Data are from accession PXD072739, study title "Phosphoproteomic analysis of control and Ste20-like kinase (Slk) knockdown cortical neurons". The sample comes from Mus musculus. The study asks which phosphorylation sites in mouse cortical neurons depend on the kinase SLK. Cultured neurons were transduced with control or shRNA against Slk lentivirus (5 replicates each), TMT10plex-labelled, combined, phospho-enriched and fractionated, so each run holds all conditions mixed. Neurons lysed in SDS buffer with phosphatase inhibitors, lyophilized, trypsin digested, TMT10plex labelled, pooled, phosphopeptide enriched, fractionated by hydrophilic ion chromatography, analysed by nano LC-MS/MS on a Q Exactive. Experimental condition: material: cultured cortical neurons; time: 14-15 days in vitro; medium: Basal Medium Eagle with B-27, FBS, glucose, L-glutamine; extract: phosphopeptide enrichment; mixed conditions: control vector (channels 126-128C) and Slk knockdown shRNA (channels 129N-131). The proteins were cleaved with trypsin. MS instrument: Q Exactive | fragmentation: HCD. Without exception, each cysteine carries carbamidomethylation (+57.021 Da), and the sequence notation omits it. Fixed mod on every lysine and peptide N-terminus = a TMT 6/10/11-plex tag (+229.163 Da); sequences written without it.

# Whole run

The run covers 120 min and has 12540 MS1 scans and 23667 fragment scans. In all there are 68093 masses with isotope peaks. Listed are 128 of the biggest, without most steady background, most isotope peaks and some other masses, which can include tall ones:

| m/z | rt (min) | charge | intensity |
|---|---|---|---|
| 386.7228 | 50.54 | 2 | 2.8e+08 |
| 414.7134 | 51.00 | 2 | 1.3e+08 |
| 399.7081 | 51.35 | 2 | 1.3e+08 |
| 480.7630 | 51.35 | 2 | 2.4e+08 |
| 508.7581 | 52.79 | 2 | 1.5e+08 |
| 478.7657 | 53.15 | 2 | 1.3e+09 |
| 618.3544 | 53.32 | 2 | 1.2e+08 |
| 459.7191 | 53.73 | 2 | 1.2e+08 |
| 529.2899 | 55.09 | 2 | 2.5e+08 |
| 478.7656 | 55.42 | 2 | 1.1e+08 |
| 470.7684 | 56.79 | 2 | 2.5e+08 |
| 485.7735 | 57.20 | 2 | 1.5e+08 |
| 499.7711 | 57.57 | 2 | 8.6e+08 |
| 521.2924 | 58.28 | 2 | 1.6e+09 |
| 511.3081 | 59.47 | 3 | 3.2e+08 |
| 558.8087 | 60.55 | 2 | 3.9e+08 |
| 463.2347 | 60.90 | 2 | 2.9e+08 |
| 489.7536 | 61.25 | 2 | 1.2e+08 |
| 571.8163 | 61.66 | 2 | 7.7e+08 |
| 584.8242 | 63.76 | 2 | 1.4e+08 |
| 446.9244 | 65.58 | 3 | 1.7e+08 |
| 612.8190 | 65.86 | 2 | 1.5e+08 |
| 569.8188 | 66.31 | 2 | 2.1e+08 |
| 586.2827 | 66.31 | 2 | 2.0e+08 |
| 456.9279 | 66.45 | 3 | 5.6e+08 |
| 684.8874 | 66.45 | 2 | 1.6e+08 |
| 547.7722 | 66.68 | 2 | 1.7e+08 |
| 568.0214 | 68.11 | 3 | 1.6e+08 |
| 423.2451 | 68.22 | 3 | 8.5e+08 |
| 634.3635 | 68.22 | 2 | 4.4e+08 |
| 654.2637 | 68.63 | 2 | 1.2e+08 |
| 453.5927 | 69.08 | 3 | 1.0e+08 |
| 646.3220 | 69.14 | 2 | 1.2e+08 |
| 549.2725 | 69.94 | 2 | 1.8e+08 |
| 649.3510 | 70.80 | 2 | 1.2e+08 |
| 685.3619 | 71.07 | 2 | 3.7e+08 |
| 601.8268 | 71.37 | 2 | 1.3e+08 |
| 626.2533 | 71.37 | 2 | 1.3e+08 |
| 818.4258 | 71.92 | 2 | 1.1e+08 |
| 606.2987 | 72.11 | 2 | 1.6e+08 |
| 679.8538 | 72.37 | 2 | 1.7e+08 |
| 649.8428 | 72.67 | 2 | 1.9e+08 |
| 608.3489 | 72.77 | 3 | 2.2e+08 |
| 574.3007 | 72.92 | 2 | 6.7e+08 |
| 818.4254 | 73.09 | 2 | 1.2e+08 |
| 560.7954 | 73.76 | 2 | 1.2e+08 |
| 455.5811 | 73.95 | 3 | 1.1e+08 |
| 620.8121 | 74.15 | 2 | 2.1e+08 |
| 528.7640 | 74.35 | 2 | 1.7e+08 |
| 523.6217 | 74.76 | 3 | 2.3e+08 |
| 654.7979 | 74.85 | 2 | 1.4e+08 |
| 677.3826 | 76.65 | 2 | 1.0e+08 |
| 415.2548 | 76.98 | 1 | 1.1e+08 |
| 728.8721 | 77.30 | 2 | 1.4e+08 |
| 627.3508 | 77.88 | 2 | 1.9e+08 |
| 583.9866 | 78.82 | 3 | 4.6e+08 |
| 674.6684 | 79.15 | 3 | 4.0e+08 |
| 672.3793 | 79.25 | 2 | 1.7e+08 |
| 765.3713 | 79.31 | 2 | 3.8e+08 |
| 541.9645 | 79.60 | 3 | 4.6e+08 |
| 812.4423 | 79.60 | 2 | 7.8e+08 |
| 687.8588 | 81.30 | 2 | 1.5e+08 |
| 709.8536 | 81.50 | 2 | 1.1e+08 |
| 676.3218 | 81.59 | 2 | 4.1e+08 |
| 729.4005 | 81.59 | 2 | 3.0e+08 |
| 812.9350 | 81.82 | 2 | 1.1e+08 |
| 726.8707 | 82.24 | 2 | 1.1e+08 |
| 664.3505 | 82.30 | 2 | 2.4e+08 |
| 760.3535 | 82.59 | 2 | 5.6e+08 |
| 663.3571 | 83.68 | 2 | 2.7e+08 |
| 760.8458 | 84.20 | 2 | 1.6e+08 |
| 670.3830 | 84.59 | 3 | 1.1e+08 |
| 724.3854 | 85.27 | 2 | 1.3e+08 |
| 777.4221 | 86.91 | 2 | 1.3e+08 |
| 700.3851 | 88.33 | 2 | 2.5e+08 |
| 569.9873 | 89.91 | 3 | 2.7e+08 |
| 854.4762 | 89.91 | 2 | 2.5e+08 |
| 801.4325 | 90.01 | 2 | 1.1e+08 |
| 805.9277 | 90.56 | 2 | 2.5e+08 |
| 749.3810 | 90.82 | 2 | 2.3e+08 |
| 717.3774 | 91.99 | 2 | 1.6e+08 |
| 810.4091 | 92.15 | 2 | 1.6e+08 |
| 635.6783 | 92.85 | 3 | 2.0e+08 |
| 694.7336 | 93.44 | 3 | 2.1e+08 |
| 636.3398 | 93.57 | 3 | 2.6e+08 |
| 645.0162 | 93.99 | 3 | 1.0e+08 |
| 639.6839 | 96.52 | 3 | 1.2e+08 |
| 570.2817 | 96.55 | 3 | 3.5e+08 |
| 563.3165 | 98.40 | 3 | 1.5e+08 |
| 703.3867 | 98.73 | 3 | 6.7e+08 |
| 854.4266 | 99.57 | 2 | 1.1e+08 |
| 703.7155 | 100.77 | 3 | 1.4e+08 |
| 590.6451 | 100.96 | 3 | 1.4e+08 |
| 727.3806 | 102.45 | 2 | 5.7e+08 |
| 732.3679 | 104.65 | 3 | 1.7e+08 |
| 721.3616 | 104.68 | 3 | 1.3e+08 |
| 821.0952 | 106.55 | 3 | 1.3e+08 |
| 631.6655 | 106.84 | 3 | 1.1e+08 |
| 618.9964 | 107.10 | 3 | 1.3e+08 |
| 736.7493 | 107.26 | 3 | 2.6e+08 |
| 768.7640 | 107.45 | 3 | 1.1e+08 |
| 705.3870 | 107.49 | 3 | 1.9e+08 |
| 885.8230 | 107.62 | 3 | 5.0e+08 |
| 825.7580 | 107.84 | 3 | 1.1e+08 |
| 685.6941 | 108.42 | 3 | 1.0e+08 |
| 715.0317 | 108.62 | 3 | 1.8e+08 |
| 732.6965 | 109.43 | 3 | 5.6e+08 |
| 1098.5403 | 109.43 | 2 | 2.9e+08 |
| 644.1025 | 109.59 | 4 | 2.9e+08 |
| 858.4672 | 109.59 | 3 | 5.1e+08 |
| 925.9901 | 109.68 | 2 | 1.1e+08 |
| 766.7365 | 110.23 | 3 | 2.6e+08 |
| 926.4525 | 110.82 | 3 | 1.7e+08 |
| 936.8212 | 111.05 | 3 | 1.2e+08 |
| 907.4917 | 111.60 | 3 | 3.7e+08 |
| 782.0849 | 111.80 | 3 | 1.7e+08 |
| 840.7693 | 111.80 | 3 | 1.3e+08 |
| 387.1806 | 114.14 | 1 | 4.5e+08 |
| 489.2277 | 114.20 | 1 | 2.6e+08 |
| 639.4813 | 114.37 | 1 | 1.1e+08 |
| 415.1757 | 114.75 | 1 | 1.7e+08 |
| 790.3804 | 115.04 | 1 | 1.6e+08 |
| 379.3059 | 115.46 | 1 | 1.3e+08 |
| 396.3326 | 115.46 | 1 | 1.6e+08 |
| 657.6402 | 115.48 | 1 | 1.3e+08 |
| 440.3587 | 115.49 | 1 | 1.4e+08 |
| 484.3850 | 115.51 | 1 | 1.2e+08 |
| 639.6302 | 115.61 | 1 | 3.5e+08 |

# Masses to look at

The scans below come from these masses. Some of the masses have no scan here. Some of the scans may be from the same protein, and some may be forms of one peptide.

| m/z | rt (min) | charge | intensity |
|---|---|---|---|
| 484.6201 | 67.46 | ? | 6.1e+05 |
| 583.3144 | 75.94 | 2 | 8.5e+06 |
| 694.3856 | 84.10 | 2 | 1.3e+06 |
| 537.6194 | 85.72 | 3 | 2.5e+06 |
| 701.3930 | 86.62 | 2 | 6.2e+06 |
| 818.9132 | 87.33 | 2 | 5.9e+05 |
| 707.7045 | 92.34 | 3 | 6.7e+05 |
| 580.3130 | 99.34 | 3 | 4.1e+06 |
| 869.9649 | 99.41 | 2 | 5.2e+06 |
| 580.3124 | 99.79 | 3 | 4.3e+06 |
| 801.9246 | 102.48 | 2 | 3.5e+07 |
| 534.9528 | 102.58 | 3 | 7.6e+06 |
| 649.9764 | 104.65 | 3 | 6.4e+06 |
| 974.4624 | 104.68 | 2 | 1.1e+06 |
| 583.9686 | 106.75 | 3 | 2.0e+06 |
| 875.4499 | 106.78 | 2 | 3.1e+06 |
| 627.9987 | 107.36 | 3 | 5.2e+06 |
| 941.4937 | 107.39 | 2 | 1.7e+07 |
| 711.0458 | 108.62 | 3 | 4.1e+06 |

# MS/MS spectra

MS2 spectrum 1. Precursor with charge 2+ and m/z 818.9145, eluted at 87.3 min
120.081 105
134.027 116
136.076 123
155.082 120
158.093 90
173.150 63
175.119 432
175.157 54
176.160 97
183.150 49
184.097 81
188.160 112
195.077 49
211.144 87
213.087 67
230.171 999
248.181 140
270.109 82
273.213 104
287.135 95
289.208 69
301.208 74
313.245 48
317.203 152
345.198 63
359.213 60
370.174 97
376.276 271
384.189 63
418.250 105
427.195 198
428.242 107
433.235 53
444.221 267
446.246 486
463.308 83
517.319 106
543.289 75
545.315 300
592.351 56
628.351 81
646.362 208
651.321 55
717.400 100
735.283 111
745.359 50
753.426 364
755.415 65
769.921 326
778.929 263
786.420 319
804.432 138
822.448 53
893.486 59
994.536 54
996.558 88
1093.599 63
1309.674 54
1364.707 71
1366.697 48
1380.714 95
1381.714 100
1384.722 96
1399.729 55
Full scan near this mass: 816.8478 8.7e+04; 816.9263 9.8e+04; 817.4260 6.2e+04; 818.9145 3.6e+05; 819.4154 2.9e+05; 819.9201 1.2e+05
Labelled peaks: 175.119 [y1]; 444.221 [y4]; 543.289 [y5]; 753.426 [y7]; 317.203 [b1]; 446.246 [b2]; 545.315 [b3]; 646.362 [b4]; 717.400 [b5]; 158.093 [y1-NH3]; 370.174 [y3-NH3]; 427.195 [y4-NH3]; 822.448 [y8-H3PO4]; 893.486 [y9-H3PO4]; 994.536 [y10-H3PO4]; 1093.599 [y11-H3PO4]; 628.351 [b4-H2O]; 786.420 [b6-H3PO4]; 996.558 [b8-H3PO4]; 289.208 [a1]; 418.250 [a2]; 517.319 [a3]; 769.921 [precursor-H3PO4²⁺]; 155.082 [internal GP]; 183.150 [internal PL-CO]; 211.144 [internal PL]; 213.087 [internal PD]; 270.109 [internal GPD]; 230.171 [tag ion]
Possible peptides:
- SEVTAS[Phospho]PLVGPDR (prob. 99%)

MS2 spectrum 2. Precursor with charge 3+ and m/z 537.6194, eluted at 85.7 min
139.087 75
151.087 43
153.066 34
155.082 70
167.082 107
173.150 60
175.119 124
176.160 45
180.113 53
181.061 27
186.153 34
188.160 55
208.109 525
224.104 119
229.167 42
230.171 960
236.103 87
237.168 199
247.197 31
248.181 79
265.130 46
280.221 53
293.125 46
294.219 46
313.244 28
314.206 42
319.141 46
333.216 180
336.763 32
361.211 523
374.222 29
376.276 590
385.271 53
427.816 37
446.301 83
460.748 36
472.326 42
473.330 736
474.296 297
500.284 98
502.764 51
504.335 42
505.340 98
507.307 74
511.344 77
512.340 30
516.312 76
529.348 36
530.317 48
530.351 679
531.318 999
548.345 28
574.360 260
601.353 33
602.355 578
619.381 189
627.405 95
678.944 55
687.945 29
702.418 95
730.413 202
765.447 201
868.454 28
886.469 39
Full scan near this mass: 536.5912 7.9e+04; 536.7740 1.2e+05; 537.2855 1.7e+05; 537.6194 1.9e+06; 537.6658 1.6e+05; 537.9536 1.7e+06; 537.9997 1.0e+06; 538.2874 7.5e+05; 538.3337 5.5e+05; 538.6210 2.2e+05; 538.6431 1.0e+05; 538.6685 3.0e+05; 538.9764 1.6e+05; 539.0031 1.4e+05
Labelled peaks: 376.276 [y1]; 473.330 [y2]; 237.168 [y2²⁺]; 530.351 [y3]; 627.405 [y4]; 314.206 [y4²⁺]; 361.211 [b1]; 474.296 [b2]; 531.318 [b3]; 602.355 [b4]; 730.413 [b5]; 512.340 [y3-H2O]; 886.469 [b7-H3PO4]; 333.216 [a1]; 446.301 [a2]; 574.360 [a4]; 702.418 [a5]; 155.082 [internal PG]; 230.171 [tag ion]
Possible peptides:
- MIGAQSS[Phospho]PGPK (prob. 65%)
- MIGAQS[Phospho]SPGPK (prob. 35%)
The peaks do not settle the modification site.

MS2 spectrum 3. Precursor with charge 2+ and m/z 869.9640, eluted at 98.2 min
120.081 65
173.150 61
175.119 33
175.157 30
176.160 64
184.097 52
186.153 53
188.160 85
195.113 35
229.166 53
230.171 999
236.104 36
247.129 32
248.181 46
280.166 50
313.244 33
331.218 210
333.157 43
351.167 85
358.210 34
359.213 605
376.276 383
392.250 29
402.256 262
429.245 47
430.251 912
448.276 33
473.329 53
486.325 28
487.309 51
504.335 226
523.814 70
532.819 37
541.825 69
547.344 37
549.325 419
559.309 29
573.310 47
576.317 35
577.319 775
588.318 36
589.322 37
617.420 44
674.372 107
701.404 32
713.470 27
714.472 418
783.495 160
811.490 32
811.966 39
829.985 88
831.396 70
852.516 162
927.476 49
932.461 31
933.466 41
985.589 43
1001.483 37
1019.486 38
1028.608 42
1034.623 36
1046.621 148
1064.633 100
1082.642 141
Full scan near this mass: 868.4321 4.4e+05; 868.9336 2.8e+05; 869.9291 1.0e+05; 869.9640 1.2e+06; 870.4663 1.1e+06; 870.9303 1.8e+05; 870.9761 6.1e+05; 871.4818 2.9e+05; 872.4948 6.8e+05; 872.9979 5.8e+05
Labelled peaks: 376.276 [y1]; 504.335 [y2]; 617.420 [y3]; 714.472 [y4]; 359.213 [b1]; 430.251 [b2]; 577.319 [b3]; 674.372 [b4]; 486.325 [y2-H2O]; 487.309 [y2-NH3]; 783.495 [y5-H3PO4]; 392.250 [y5-H3PO4²⁺]; 1064.633 [y8-H3PO4]; 532.819 [y8-H3PO4²⁺]; 559.309 [b3-H2O]; 927.476 [b7-H3PO4]; 331.218 [a1]; 402.256 [a2]; 549.325 [a3]; 195.113 [internal PP]; 120.081 [imm F]; 230.171 [tag ion]
Possible peptides:
- EAFPPSS[Phospho]PLQK (prob. 98%)

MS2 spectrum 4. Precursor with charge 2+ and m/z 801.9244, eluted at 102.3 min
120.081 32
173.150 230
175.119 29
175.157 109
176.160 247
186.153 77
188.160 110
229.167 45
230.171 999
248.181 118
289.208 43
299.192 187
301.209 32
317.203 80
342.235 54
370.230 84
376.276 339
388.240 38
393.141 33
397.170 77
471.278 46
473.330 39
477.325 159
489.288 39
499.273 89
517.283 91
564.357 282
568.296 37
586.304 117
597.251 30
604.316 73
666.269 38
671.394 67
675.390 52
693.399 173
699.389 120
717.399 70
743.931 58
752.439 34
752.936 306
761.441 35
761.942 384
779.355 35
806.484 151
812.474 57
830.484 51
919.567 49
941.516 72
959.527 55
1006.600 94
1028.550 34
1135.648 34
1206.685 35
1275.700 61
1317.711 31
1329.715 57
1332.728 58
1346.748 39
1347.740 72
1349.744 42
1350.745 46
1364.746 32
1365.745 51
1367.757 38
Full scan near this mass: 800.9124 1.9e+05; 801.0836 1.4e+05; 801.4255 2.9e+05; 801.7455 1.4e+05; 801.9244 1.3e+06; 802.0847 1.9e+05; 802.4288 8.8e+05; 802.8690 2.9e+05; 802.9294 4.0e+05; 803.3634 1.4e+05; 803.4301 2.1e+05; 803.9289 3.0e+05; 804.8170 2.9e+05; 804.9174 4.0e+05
Labelled peaks: 376.276 [y1]; 477.325 [y2]; 564.357 [y3]; 693.399 [y4]; 806.484 [y5]; 919.567 [y6]; 1006.600 [y7]; 1135.648 [y8]; 1206.685 [y9]; 397.170 [b1]; 597.251 [b3]; 675.390 [y4-H2O]; 370.230 [b2-H3PO4]; 499.273 [b3-H3PO4]; 586.304 [b4-H3PO4]; 666.269 [b4-H2O]; 699.389 [b5-H3PO4]; 779.355 [b5-H2O]; 812.474 [b6-H3PO4]; 941.516 [b7-H3PO4]; 1028.550 [b8-H3PO4]; 752.936 [precursor-H3PO4²⁺]; 230.171 [tag ion]
Possible peptides:
- S[Phospho]AESLLESTK (prob. 99%)

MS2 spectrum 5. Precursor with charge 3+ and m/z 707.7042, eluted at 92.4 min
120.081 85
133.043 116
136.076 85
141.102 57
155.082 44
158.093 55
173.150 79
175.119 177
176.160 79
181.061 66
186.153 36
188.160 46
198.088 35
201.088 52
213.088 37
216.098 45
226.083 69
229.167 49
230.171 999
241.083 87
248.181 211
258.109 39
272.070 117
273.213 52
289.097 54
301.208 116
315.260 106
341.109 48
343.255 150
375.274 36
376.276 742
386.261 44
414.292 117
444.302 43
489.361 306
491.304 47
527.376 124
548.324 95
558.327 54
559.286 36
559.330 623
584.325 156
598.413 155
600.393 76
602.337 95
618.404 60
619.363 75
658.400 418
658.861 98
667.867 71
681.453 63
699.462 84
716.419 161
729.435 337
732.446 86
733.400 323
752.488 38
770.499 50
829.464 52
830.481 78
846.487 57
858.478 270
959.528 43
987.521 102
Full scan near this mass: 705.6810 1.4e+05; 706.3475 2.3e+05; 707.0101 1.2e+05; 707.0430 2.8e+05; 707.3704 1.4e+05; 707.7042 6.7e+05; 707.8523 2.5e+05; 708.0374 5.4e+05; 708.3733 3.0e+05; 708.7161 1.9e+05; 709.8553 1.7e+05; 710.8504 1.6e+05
Labelled peaks: 376.276 [y1]; 489.361 [y2]; 618.404 [y3]; 732.446 [y4]; 846.487 [y5]; 343.255 [b1]; 444.302 [b2]; 559.330 [b3]; 658.400 [b4]; 729.435 [b5]; 858.478 [b6]; 987.521 [b7]; 600.393 [y3-H2O]; 829.464 [y5-NH3]; 559.286 [y7-NH3²⁺]; 315.260 [a1]; 830.481 [a6]; 959.528 [a7]; 201.088 [internal AE]; 289.097 [internal CQ]; 133.043 [imm C(cam)]; 230.171 [tag ion]
Possible peptides:
- LTDVAEECQNNQ[Deamidated]LK (prob. 95%)

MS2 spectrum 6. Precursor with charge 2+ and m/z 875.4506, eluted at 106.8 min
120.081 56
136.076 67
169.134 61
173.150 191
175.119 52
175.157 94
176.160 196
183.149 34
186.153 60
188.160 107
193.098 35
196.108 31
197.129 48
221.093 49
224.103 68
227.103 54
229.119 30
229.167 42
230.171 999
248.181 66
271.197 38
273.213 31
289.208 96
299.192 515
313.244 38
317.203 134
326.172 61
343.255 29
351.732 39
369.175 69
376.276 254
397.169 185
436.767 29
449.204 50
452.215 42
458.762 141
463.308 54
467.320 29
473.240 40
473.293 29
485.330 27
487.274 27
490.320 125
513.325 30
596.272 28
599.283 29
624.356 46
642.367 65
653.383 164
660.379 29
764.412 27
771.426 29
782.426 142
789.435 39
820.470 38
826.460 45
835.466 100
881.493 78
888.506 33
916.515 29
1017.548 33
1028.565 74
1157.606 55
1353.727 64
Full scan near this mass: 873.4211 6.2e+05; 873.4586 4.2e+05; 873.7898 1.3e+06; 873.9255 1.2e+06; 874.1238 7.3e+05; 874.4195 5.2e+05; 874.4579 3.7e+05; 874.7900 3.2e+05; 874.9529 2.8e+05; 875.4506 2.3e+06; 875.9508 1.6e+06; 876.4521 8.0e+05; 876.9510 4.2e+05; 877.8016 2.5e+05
Labelled peaks: 376.276 [y1]; 490.320 [y2]; 653.383 [y3]; 782.426 [y4]; 881.493 [y5]; 1028.565 [y6]; 1157.606 [y7]; 1353.727 [y9]; 397.169 [b1]; 473.293 [y2-NH3]; 764.412 [y4-H2O]; 624.356 [b4-H3PO4]; 771.426 [b5-H3PO4]; 369.175 [a1]; 826.460 [precursor-H3PO4²⁺]; 326.172 [internal PVE]; 473.240 [internal PVEF]; 120.081 [imm F]; 136.076 [imm Y]; 230.171 [tag ion]
Possible peptides:
- S[Phospho]PVEFVEYNK (prob. 99%)

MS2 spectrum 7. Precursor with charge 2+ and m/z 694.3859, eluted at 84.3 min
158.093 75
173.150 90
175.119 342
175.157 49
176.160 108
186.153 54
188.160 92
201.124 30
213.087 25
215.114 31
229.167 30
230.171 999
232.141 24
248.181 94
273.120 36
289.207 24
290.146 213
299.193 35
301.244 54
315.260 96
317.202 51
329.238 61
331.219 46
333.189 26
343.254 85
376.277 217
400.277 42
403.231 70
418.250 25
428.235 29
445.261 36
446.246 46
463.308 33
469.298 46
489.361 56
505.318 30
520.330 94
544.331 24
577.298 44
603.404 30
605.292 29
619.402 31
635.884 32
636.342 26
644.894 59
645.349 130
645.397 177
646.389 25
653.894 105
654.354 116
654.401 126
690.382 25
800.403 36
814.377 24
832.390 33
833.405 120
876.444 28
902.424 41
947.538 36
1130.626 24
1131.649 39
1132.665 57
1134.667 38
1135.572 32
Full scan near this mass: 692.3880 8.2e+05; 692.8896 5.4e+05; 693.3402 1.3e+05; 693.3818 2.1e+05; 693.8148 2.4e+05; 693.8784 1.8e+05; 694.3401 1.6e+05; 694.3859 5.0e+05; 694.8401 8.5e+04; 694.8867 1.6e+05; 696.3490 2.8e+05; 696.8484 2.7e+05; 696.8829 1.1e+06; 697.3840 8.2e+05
Labelled peaks: 376.277 [y1]; 463.308 [y2]; 520.330 [y3]; 619.402 [y4]; 343.254 [b1]; 400.277 [b2]; 947.538 [y8-H3PO4]; 469.298 [b3-H3PO4]; 315.260 [a1]; 645.397 [precursor-H3PO4²⁺]; 230.171 [tag ion]
Possible peptides:
- LGS[Phospho]TTVGSK (prob. 80%)
- LGSTT[Phospho]VGSK (prob. 10%)
- LGST[Phospho]TVGSK (prob. 5%)
The peaks do not settle the modification site.

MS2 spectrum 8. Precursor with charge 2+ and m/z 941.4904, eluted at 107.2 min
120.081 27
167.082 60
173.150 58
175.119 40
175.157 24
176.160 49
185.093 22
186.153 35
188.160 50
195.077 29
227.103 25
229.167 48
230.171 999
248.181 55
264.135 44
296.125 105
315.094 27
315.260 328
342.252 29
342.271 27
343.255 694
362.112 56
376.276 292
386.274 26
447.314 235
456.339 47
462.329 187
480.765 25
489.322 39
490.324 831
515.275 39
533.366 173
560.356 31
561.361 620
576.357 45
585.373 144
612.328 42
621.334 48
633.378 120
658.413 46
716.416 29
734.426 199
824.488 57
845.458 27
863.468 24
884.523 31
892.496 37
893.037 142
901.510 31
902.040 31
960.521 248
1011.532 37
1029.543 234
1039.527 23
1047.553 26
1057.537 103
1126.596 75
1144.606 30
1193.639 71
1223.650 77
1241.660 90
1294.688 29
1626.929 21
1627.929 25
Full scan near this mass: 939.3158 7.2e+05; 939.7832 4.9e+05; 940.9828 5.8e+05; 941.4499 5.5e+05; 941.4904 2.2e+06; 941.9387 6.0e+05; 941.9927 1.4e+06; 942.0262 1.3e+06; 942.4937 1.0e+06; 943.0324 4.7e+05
Labelled peaks: 376.276 [y1]; 447.314 [y2]; 576.357 [y3]; 633.378 [y4]; 734.426 [y5]; 863.468 [y6]; 960.521 [y7]; 480.765 [y7²⁺]; 343.255 [b1]; 490.324 [b2]; 561.361 [b3]; 658.413 [b4]; 716.416 [y5-H2O]; 845.458 [y6-H2O]; 1029.543 [y8-H3PO4]; 515.275 [y8-H3PO4²⁺]; 1126.596 [y9-H3PO4]; 1223.650 [y10-H3PO4]; 612.328 [y10-H3PO4²⁺]; 1294.688 [y11-H3PO4]; 824.488 [b6-H3PO4]; 315.260 [a1]; 462.329 [a2]; 533.366 [a3]; 227.103 [internal PE]; 362.112 [internal PPS[Phospho]]; 120.081 [imm F]; 230.171 [tag ion]
Possible peptides:
- LFAPPS[Phospho]PETGEAK (prob. 99%)

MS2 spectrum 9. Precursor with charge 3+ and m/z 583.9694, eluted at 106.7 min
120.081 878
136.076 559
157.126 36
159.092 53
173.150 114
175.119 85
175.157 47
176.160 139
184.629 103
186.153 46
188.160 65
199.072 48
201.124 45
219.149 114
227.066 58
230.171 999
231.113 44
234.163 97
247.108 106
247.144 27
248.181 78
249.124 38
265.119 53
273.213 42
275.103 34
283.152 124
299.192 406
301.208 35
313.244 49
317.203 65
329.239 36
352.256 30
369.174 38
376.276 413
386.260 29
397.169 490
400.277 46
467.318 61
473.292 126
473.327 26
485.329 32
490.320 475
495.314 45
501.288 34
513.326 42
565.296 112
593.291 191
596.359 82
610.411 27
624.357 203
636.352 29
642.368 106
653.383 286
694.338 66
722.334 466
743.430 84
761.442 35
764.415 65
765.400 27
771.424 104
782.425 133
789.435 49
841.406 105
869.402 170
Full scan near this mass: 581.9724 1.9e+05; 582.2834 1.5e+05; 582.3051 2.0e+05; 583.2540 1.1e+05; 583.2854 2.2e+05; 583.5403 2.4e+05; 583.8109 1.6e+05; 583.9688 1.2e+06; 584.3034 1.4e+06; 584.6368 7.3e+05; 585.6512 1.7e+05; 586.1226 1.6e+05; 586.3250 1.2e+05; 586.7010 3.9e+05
The same neutral mass as scan 6, in a different charge state and at about the same time. The peaks in common include scan 6's b1, y1, y2, y3 and y4.
Labelled peaks: 376.276 [y1]; 490.320 [y2]; 653.383 [y3]; 782.425 [y4]; 397.169 [b1]; 593.291 [b3]; 722.334 [b4]; 869.402 [b5]; 473.292 [y2-NH3]; 636.352 [y3-NH3]; 764.415 [y4-H2O]; 765.400 [y4-NH3]; 495.314 [b3-H3PO4]; 624.357 [b4-H3PO4]; 771.424 [b5-H3PO4]; 369.174 [a1]; 565.296 [a3]; 694.338 [a4]; 841.406 [a5]; 219.149 [internal FV-CO]; 247.144 [internal FV]; 120.081 [imm F]; 136.076 [imm Y]; 230.171 [tag ion]
Possible peptides:
- S[Phospho]PVEFVEYNK (prob. 99%)

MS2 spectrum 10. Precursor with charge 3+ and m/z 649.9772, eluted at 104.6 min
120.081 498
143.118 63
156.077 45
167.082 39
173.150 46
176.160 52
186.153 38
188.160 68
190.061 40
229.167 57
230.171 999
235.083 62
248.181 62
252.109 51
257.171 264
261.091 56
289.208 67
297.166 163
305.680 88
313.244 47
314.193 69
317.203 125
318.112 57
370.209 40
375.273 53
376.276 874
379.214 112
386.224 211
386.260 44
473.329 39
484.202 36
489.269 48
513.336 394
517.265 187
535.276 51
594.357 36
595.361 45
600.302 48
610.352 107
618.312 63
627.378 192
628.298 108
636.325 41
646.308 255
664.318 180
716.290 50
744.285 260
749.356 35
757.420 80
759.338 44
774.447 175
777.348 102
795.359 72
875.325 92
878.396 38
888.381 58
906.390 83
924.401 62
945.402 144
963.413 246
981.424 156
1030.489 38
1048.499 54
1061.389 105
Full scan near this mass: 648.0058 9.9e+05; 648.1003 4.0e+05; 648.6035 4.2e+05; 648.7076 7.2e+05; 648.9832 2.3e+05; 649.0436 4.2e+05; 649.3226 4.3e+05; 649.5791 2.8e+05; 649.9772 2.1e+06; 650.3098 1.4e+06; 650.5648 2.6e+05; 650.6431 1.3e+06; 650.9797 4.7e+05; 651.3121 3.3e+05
Labelled peaks: 376.276 [y1]; 513.336 [y2]; 257.171 [y2²⁺]; 627.378 [y3]; 314.193 [y3²⁺]; 774.447 [y4]; 317.203 [b1]; 484.202 [b2]; 744.285 [b4]; 875.325 [b5]; 1061.389 [b7]; 610.352 [y3-NH3]; 305.680 [y3-NH3²⁺]; 757.420 [y4-NH3]; 379.214 [y4-NH3²⁺]; 386.224 [b2-H3PO4]; 517.265 [b3-H3PO4]; 646.308 [b4-H3PO4]; 777.348 [b5-H3PO4]; 906.390 [b6-H3PO4]; 963.413 [b7-H3PO4]; 289.208 [a1]; 716.290 [a4]; 252.109 [internal NH]; 261.091 [internal ME]; 318.112 [internal MEG]; 120.081 [imm F]; 230.171 [tag ion]
Possible peptides:
- SS[Phospho]MEMEGIFNHK (prob. 95%)

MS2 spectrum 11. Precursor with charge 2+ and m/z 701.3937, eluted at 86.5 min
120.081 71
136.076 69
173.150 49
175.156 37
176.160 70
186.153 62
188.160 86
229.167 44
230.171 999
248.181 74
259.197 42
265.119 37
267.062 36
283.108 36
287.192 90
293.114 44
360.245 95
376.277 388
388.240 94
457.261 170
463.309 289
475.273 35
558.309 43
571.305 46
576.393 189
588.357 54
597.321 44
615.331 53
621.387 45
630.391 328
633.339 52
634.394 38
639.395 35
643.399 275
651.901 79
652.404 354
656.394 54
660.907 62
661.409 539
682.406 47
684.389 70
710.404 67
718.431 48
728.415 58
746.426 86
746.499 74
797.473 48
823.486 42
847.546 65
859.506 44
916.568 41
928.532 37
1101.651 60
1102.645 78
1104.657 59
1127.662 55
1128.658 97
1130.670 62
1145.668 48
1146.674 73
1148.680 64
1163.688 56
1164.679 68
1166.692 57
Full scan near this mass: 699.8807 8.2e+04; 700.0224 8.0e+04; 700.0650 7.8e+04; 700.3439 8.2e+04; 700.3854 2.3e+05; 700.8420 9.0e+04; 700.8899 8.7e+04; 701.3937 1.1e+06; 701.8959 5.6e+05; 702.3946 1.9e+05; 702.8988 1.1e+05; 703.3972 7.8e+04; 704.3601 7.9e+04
Labelled peaks: 376.277 [y1]; 463.309 [y2]; 576.393 [y3]; 746.499 [y5]; 847.546 [y6]; 287.192 [b1]; 388.240 [b2]; 916.568 [y7-H3PO4]; 457.261 [b3-H3PO4]; 615.331 [b5-H3PO4]; 728.415 [b6-H3PO4]; 928.532 [b8-H3PO4]; 259.197 [a1]; 360.245 [a2]; 652.404 [precursor-H3PO4²⁺]; 230.171 [tag ion]
Possible peptides:
- GTS[Phospho]TGIISK (prob. 75%)
- GTST[Phospho]GIISK (prob. 20%)
The peaks do not settle the modification site.

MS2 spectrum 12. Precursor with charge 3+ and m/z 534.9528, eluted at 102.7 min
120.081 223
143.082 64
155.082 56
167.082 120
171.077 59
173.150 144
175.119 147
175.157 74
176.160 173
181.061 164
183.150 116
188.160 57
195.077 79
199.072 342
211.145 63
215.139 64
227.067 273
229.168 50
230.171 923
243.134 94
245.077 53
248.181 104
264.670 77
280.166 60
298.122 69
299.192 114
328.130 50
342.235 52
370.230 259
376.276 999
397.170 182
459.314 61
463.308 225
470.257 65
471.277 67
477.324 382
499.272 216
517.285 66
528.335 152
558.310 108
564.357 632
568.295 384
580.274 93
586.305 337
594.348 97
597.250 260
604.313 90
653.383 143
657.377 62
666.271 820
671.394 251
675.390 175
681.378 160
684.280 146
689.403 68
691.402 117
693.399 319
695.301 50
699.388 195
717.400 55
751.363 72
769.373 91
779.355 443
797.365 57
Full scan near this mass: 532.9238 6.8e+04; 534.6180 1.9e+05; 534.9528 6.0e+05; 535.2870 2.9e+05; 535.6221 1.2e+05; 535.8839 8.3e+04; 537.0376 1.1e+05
The same neutral mass as scan 4, in a different charge state and at about the same time. Shared peaks include scan 4's b1, b3, y1, y2, y3 and y4.
Labelled peaks: 376.276 [y1]; 477.324 [y2]; 564.357 [y3]; 693.399 [y4]; 397.170 [b1]; 597.250 [b3]; 684.280 [b4]; 797.365 [b5]; 459.314 [y2-H2O]; 675.390 [y4-H2O]; 370.230 [b2-H3PO4]; 499.272 [b3-H3PO4]; 586.305 [b4-H3PO4]; 666.271 [b4-H2O]; 699.388 [b5-H3PO4]; 779.355 [b5-H2O]; 769.373 [a5]; 215.139 [internal LE-CO]; 243.134 [internal LE]; 230.171 [tag ion]
Possible peptides:
- S[Phospho]AESLLESTK (prob. 99%)

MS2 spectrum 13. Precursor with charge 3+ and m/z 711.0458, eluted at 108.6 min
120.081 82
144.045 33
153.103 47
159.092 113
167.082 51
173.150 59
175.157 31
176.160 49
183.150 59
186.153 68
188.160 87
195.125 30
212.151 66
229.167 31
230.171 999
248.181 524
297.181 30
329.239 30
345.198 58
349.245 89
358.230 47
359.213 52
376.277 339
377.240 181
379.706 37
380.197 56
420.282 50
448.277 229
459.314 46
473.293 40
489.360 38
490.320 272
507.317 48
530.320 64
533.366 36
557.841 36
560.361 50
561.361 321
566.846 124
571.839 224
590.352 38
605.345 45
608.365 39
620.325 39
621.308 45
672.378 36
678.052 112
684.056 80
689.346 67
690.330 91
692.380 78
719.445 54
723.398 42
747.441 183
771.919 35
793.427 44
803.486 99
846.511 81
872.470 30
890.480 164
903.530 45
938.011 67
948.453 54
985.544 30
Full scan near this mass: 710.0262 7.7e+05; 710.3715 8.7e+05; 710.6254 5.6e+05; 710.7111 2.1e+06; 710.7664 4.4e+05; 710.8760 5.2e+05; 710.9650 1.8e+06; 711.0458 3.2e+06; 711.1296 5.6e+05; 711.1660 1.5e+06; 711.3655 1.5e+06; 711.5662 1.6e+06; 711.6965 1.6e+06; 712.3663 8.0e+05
Labelled peaks: 376.277 [y1]; 490.320 [y2]; 605.345 [y3]; 692.380 [y4]; 793.427 [y5]; 890.480 [y6]; 377.240 [b1]; 448.277 [b2]; 561.361 [b3]; 747.441 [b4]; 846.511 [b5]; 903.530 [b6]; 530.320 [b7²⁺]; 473.293 [y2-NH3]; 872.470 [y6-H2O]; 571.839 [b8-H3PO4²⁺]; 771.919 [b12-H3PO4²⁺]; 349.245 [a1]; 420.282 [a2]; 533.366 [a3]; 719.445 [a4]; 678.052 [precursor-H3PO4³⁺]; 120.081 [imm F]; 159.092 [imm W]; 230.171 [tag ion]
Possible peptides:
- FALWVGRT[Phospho]PTSDNK at M+1 (prob. 99%)

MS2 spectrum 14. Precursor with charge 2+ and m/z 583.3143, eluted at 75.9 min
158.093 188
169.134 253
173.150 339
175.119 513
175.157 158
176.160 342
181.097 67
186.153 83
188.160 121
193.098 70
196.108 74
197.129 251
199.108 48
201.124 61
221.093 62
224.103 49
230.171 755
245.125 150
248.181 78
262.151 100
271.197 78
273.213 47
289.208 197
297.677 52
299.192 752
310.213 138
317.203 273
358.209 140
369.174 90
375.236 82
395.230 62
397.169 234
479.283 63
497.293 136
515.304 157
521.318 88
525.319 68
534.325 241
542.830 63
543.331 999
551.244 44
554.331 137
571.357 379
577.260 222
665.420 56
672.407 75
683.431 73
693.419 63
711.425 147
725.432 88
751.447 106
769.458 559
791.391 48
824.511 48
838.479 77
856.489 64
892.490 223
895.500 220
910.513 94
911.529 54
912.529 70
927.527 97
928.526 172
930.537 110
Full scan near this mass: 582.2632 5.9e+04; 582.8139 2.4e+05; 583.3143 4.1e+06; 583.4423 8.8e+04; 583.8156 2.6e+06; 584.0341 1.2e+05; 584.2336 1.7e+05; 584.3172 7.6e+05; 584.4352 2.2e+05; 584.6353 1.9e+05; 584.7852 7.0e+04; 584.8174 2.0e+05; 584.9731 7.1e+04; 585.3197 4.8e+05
Labelled peaks: 175.119 [y1]; 262.151 [y2]; 375.236 [y3]; 571.357 [y5]; 672.407 [y6]; 769.458 [y7]; 397.169 [b1]; 791.391 [b5]; 158.093 [y1-NH3]; 245.125 [y2-NH3]; 358.209 [y3-NH3]; 554.331 [y5-NH3]; 751.447 [y7-H2O]; 497.293 [b3-H3PO4]; 577.260 [b3-H2O]; 693.419 [b5-H3PO4]; 369.174 [a1]; 534.325 [precursor-H3PO4²⁺]; 310.213 [internal PVL]; 395.230 [internal PTPV]; 230.171 [tag ion]
Possible peptides:
- S[Phospho]PTPVLSR (prob. 99%)

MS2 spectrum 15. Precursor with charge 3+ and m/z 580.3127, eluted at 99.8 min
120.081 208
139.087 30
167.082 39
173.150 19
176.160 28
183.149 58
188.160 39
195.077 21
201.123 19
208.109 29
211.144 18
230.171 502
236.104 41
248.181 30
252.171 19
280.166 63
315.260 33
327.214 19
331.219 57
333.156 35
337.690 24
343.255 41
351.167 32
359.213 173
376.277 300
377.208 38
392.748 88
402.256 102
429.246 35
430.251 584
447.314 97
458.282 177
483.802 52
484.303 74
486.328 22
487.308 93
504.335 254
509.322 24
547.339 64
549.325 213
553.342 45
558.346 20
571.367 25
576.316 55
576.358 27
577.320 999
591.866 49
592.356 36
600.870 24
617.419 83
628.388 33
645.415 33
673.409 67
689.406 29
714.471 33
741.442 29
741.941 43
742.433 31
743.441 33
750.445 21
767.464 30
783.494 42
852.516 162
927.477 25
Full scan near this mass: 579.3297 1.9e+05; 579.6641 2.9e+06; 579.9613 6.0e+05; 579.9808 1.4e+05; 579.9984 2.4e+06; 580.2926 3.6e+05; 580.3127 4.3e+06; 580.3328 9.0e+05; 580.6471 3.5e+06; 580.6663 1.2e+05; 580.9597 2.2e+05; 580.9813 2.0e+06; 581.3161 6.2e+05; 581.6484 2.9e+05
The same neutral mass as scan 3, at another charge, but 2 min later. Recurring here: that scan's b1, b2, b3, y1, y2, y3 and y4.
Labelled peaks: 376.277 [y1]; 504.335 [y2]; 617.419 [y3]; 714.471 [y4]; 359.213 [b1]; 430.251 [b2]; 577.320 [b3]; 486.328 [y2-H2O]; 487.308 [y2-NH3]; 783.494 [y5-H3PO4]; 927.477 [b7-H3PO4]; 331.219 [a1]; 402.256 [a2]; 549.325 [a3]; 183.149 [internal PL-CO]; 211.144 [internal PL]; 120.081 [imm F]; 230.171 [tag ion]
Possible peptides:
- EAFPPSS[Phospho]PLQK (prob. 90%)
- EAFPPS[Phospho]SPLQK (prob. 10%)
The peaks do not settle the modification site.

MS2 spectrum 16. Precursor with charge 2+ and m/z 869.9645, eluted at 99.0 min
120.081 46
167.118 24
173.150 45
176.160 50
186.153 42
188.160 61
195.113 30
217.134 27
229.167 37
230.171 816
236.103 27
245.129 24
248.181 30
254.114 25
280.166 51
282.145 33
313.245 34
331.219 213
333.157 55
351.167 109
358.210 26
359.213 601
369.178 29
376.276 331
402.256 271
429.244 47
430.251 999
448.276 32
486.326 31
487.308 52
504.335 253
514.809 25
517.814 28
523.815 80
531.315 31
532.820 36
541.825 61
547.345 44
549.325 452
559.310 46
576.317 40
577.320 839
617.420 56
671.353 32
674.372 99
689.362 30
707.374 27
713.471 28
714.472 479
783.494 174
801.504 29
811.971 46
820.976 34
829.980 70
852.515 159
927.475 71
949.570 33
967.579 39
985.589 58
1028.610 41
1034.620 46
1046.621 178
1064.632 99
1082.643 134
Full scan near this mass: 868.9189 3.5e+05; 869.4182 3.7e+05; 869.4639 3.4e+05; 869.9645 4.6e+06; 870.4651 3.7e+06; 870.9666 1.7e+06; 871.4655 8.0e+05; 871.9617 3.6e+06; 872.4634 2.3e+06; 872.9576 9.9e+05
The same precursor as scan 3. The peaks in common include scan 3's b1, b2, b3, b4, y1, y2, y3 and y4.
Labelled peaks: 376.276 [y1]; 504.335 [y2]; 617.420 [y3]; 714.472 [y4]; 359.213 [b1]; 430.251 [b2]; 577.320 [b3]; 674.372 [b4]; 486.326 [y2-H2O]; 487.308 [y2-NH3]; 783.494 [y5-H3PO4]; 967.579 [y7-H3PO4]; 1064.632 [y8-H3PO4]; 532.820 [y8-H3PO4²⁺]; 559.310 [b3-H2O]; 927.475 [b7-H3PO4]; 331.219 [a1]; 402.256 [a2]; 549.325 [a3]; 820.976 [precursor-H3PO4²⁺]; 167.118 [internal PP-CO]; 195.113 [internal PP]; 217.134 [internal FP-CO]; 245.129 [internal FP]; 282.145 [internal PPS]; 120.081 [imm F]; 230.171 [tag ion]
Possible peptides:
- EAFPPSS[Phospho]PLQK (prob. 60%)
- EAFPPS[Phospho]SPLQK (prob. 40%)
The peaks do not settle the modification site.

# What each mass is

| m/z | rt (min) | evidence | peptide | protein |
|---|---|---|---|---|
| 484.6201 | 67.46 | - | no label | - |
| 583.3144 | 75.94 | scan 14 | S[Phospho]PTPVLSR | Sorbs1 |
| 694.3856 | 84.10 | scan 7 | LGS[Phospho]TTVGSK (site uncertain) | Mark1 |
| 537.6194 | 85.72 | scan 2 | MIGAQSS[Phospho]PGPK (site uncertain) | Trio |
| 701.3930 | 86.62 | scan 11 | GTS[Phospho]TGIISK (site uncertain) | Mark1 |
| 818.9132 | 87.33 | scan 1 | SEVTAS[Phospho]PLVGPDR | Mark1 |
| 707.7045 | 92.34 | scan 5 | LTDVAEECQNNQ[Deamidated]LK | Plcb1 |
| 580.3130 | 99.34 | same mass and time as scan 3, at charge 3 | EAFPPSS[Phospho]PLQK | Trio |
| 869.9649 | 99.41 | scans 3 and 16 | EAFPPSS[Phospho]PLQK | Trio |
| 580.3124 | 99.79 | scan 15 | EAFPPSS[Phospho]PLQK (site uncertain) | Trio |
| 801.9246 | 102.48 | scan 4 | S[Phospho]AESLLESTK | Sorbs1 |
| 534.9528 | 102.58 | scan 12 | S[Phospho]AESLLESTK | Sorbs1 |
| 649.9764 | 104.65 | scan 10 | SS[Phospho]MEMEGIFNHK | Trio |
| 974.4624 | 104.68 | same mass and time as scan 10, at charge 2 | SS[Phospho]MEMEGIFNHK | Trio |
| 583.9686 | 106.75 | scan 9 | S[Phospho]PVEFVEYNK | Plcb1 |
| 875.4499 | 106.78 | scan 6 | S[Phospho]PVEFVEYNK | Plcb1 |
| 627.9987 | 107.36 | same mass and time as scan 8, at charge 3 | LFAPPS[Phospho]PETGEAK | Prdm8 |
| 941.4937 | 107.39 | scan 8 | LFAPPS[Phospho]PETGEAK | Prdm8 |
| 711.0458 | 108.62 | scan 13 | FALWVGRT[Phospho]PTSDNK at M+1 | Trio |

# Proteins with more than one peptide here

- Scans 1, 7 and 11: 3 peptides of Serine/threonine-protein kinase MARK1 (Mark1, Q8VHJ5). These scans cover residues 461-482 and 647-655 of its 795 residues.
- Scans 2, 3, 10, 13, 15 and 16: 4 peptides of Triple functional domain protein (Trio, Q0KL02). These scans cover residues 1555-1568, 1723-1734, 1757-1767 and 2475-2485 of its 3102 residues.
- Scans 4, 12 and 14: 2 peptides of Sorbin and SH3 domain-containing protein 1 (Sorbs1, Q62417). These scans cover residues 707-714 and 722-731 of its 1290 residues.
- Scans 5, 6 and 9: 2 peptides of 1-phosphatidylinositol 4,5-bisphosphate phosphodiesterase beta-1 (Plcb1, Q9Z1B3). These scans cover residues 582-591 and 1042-1055 of its 1216 residues.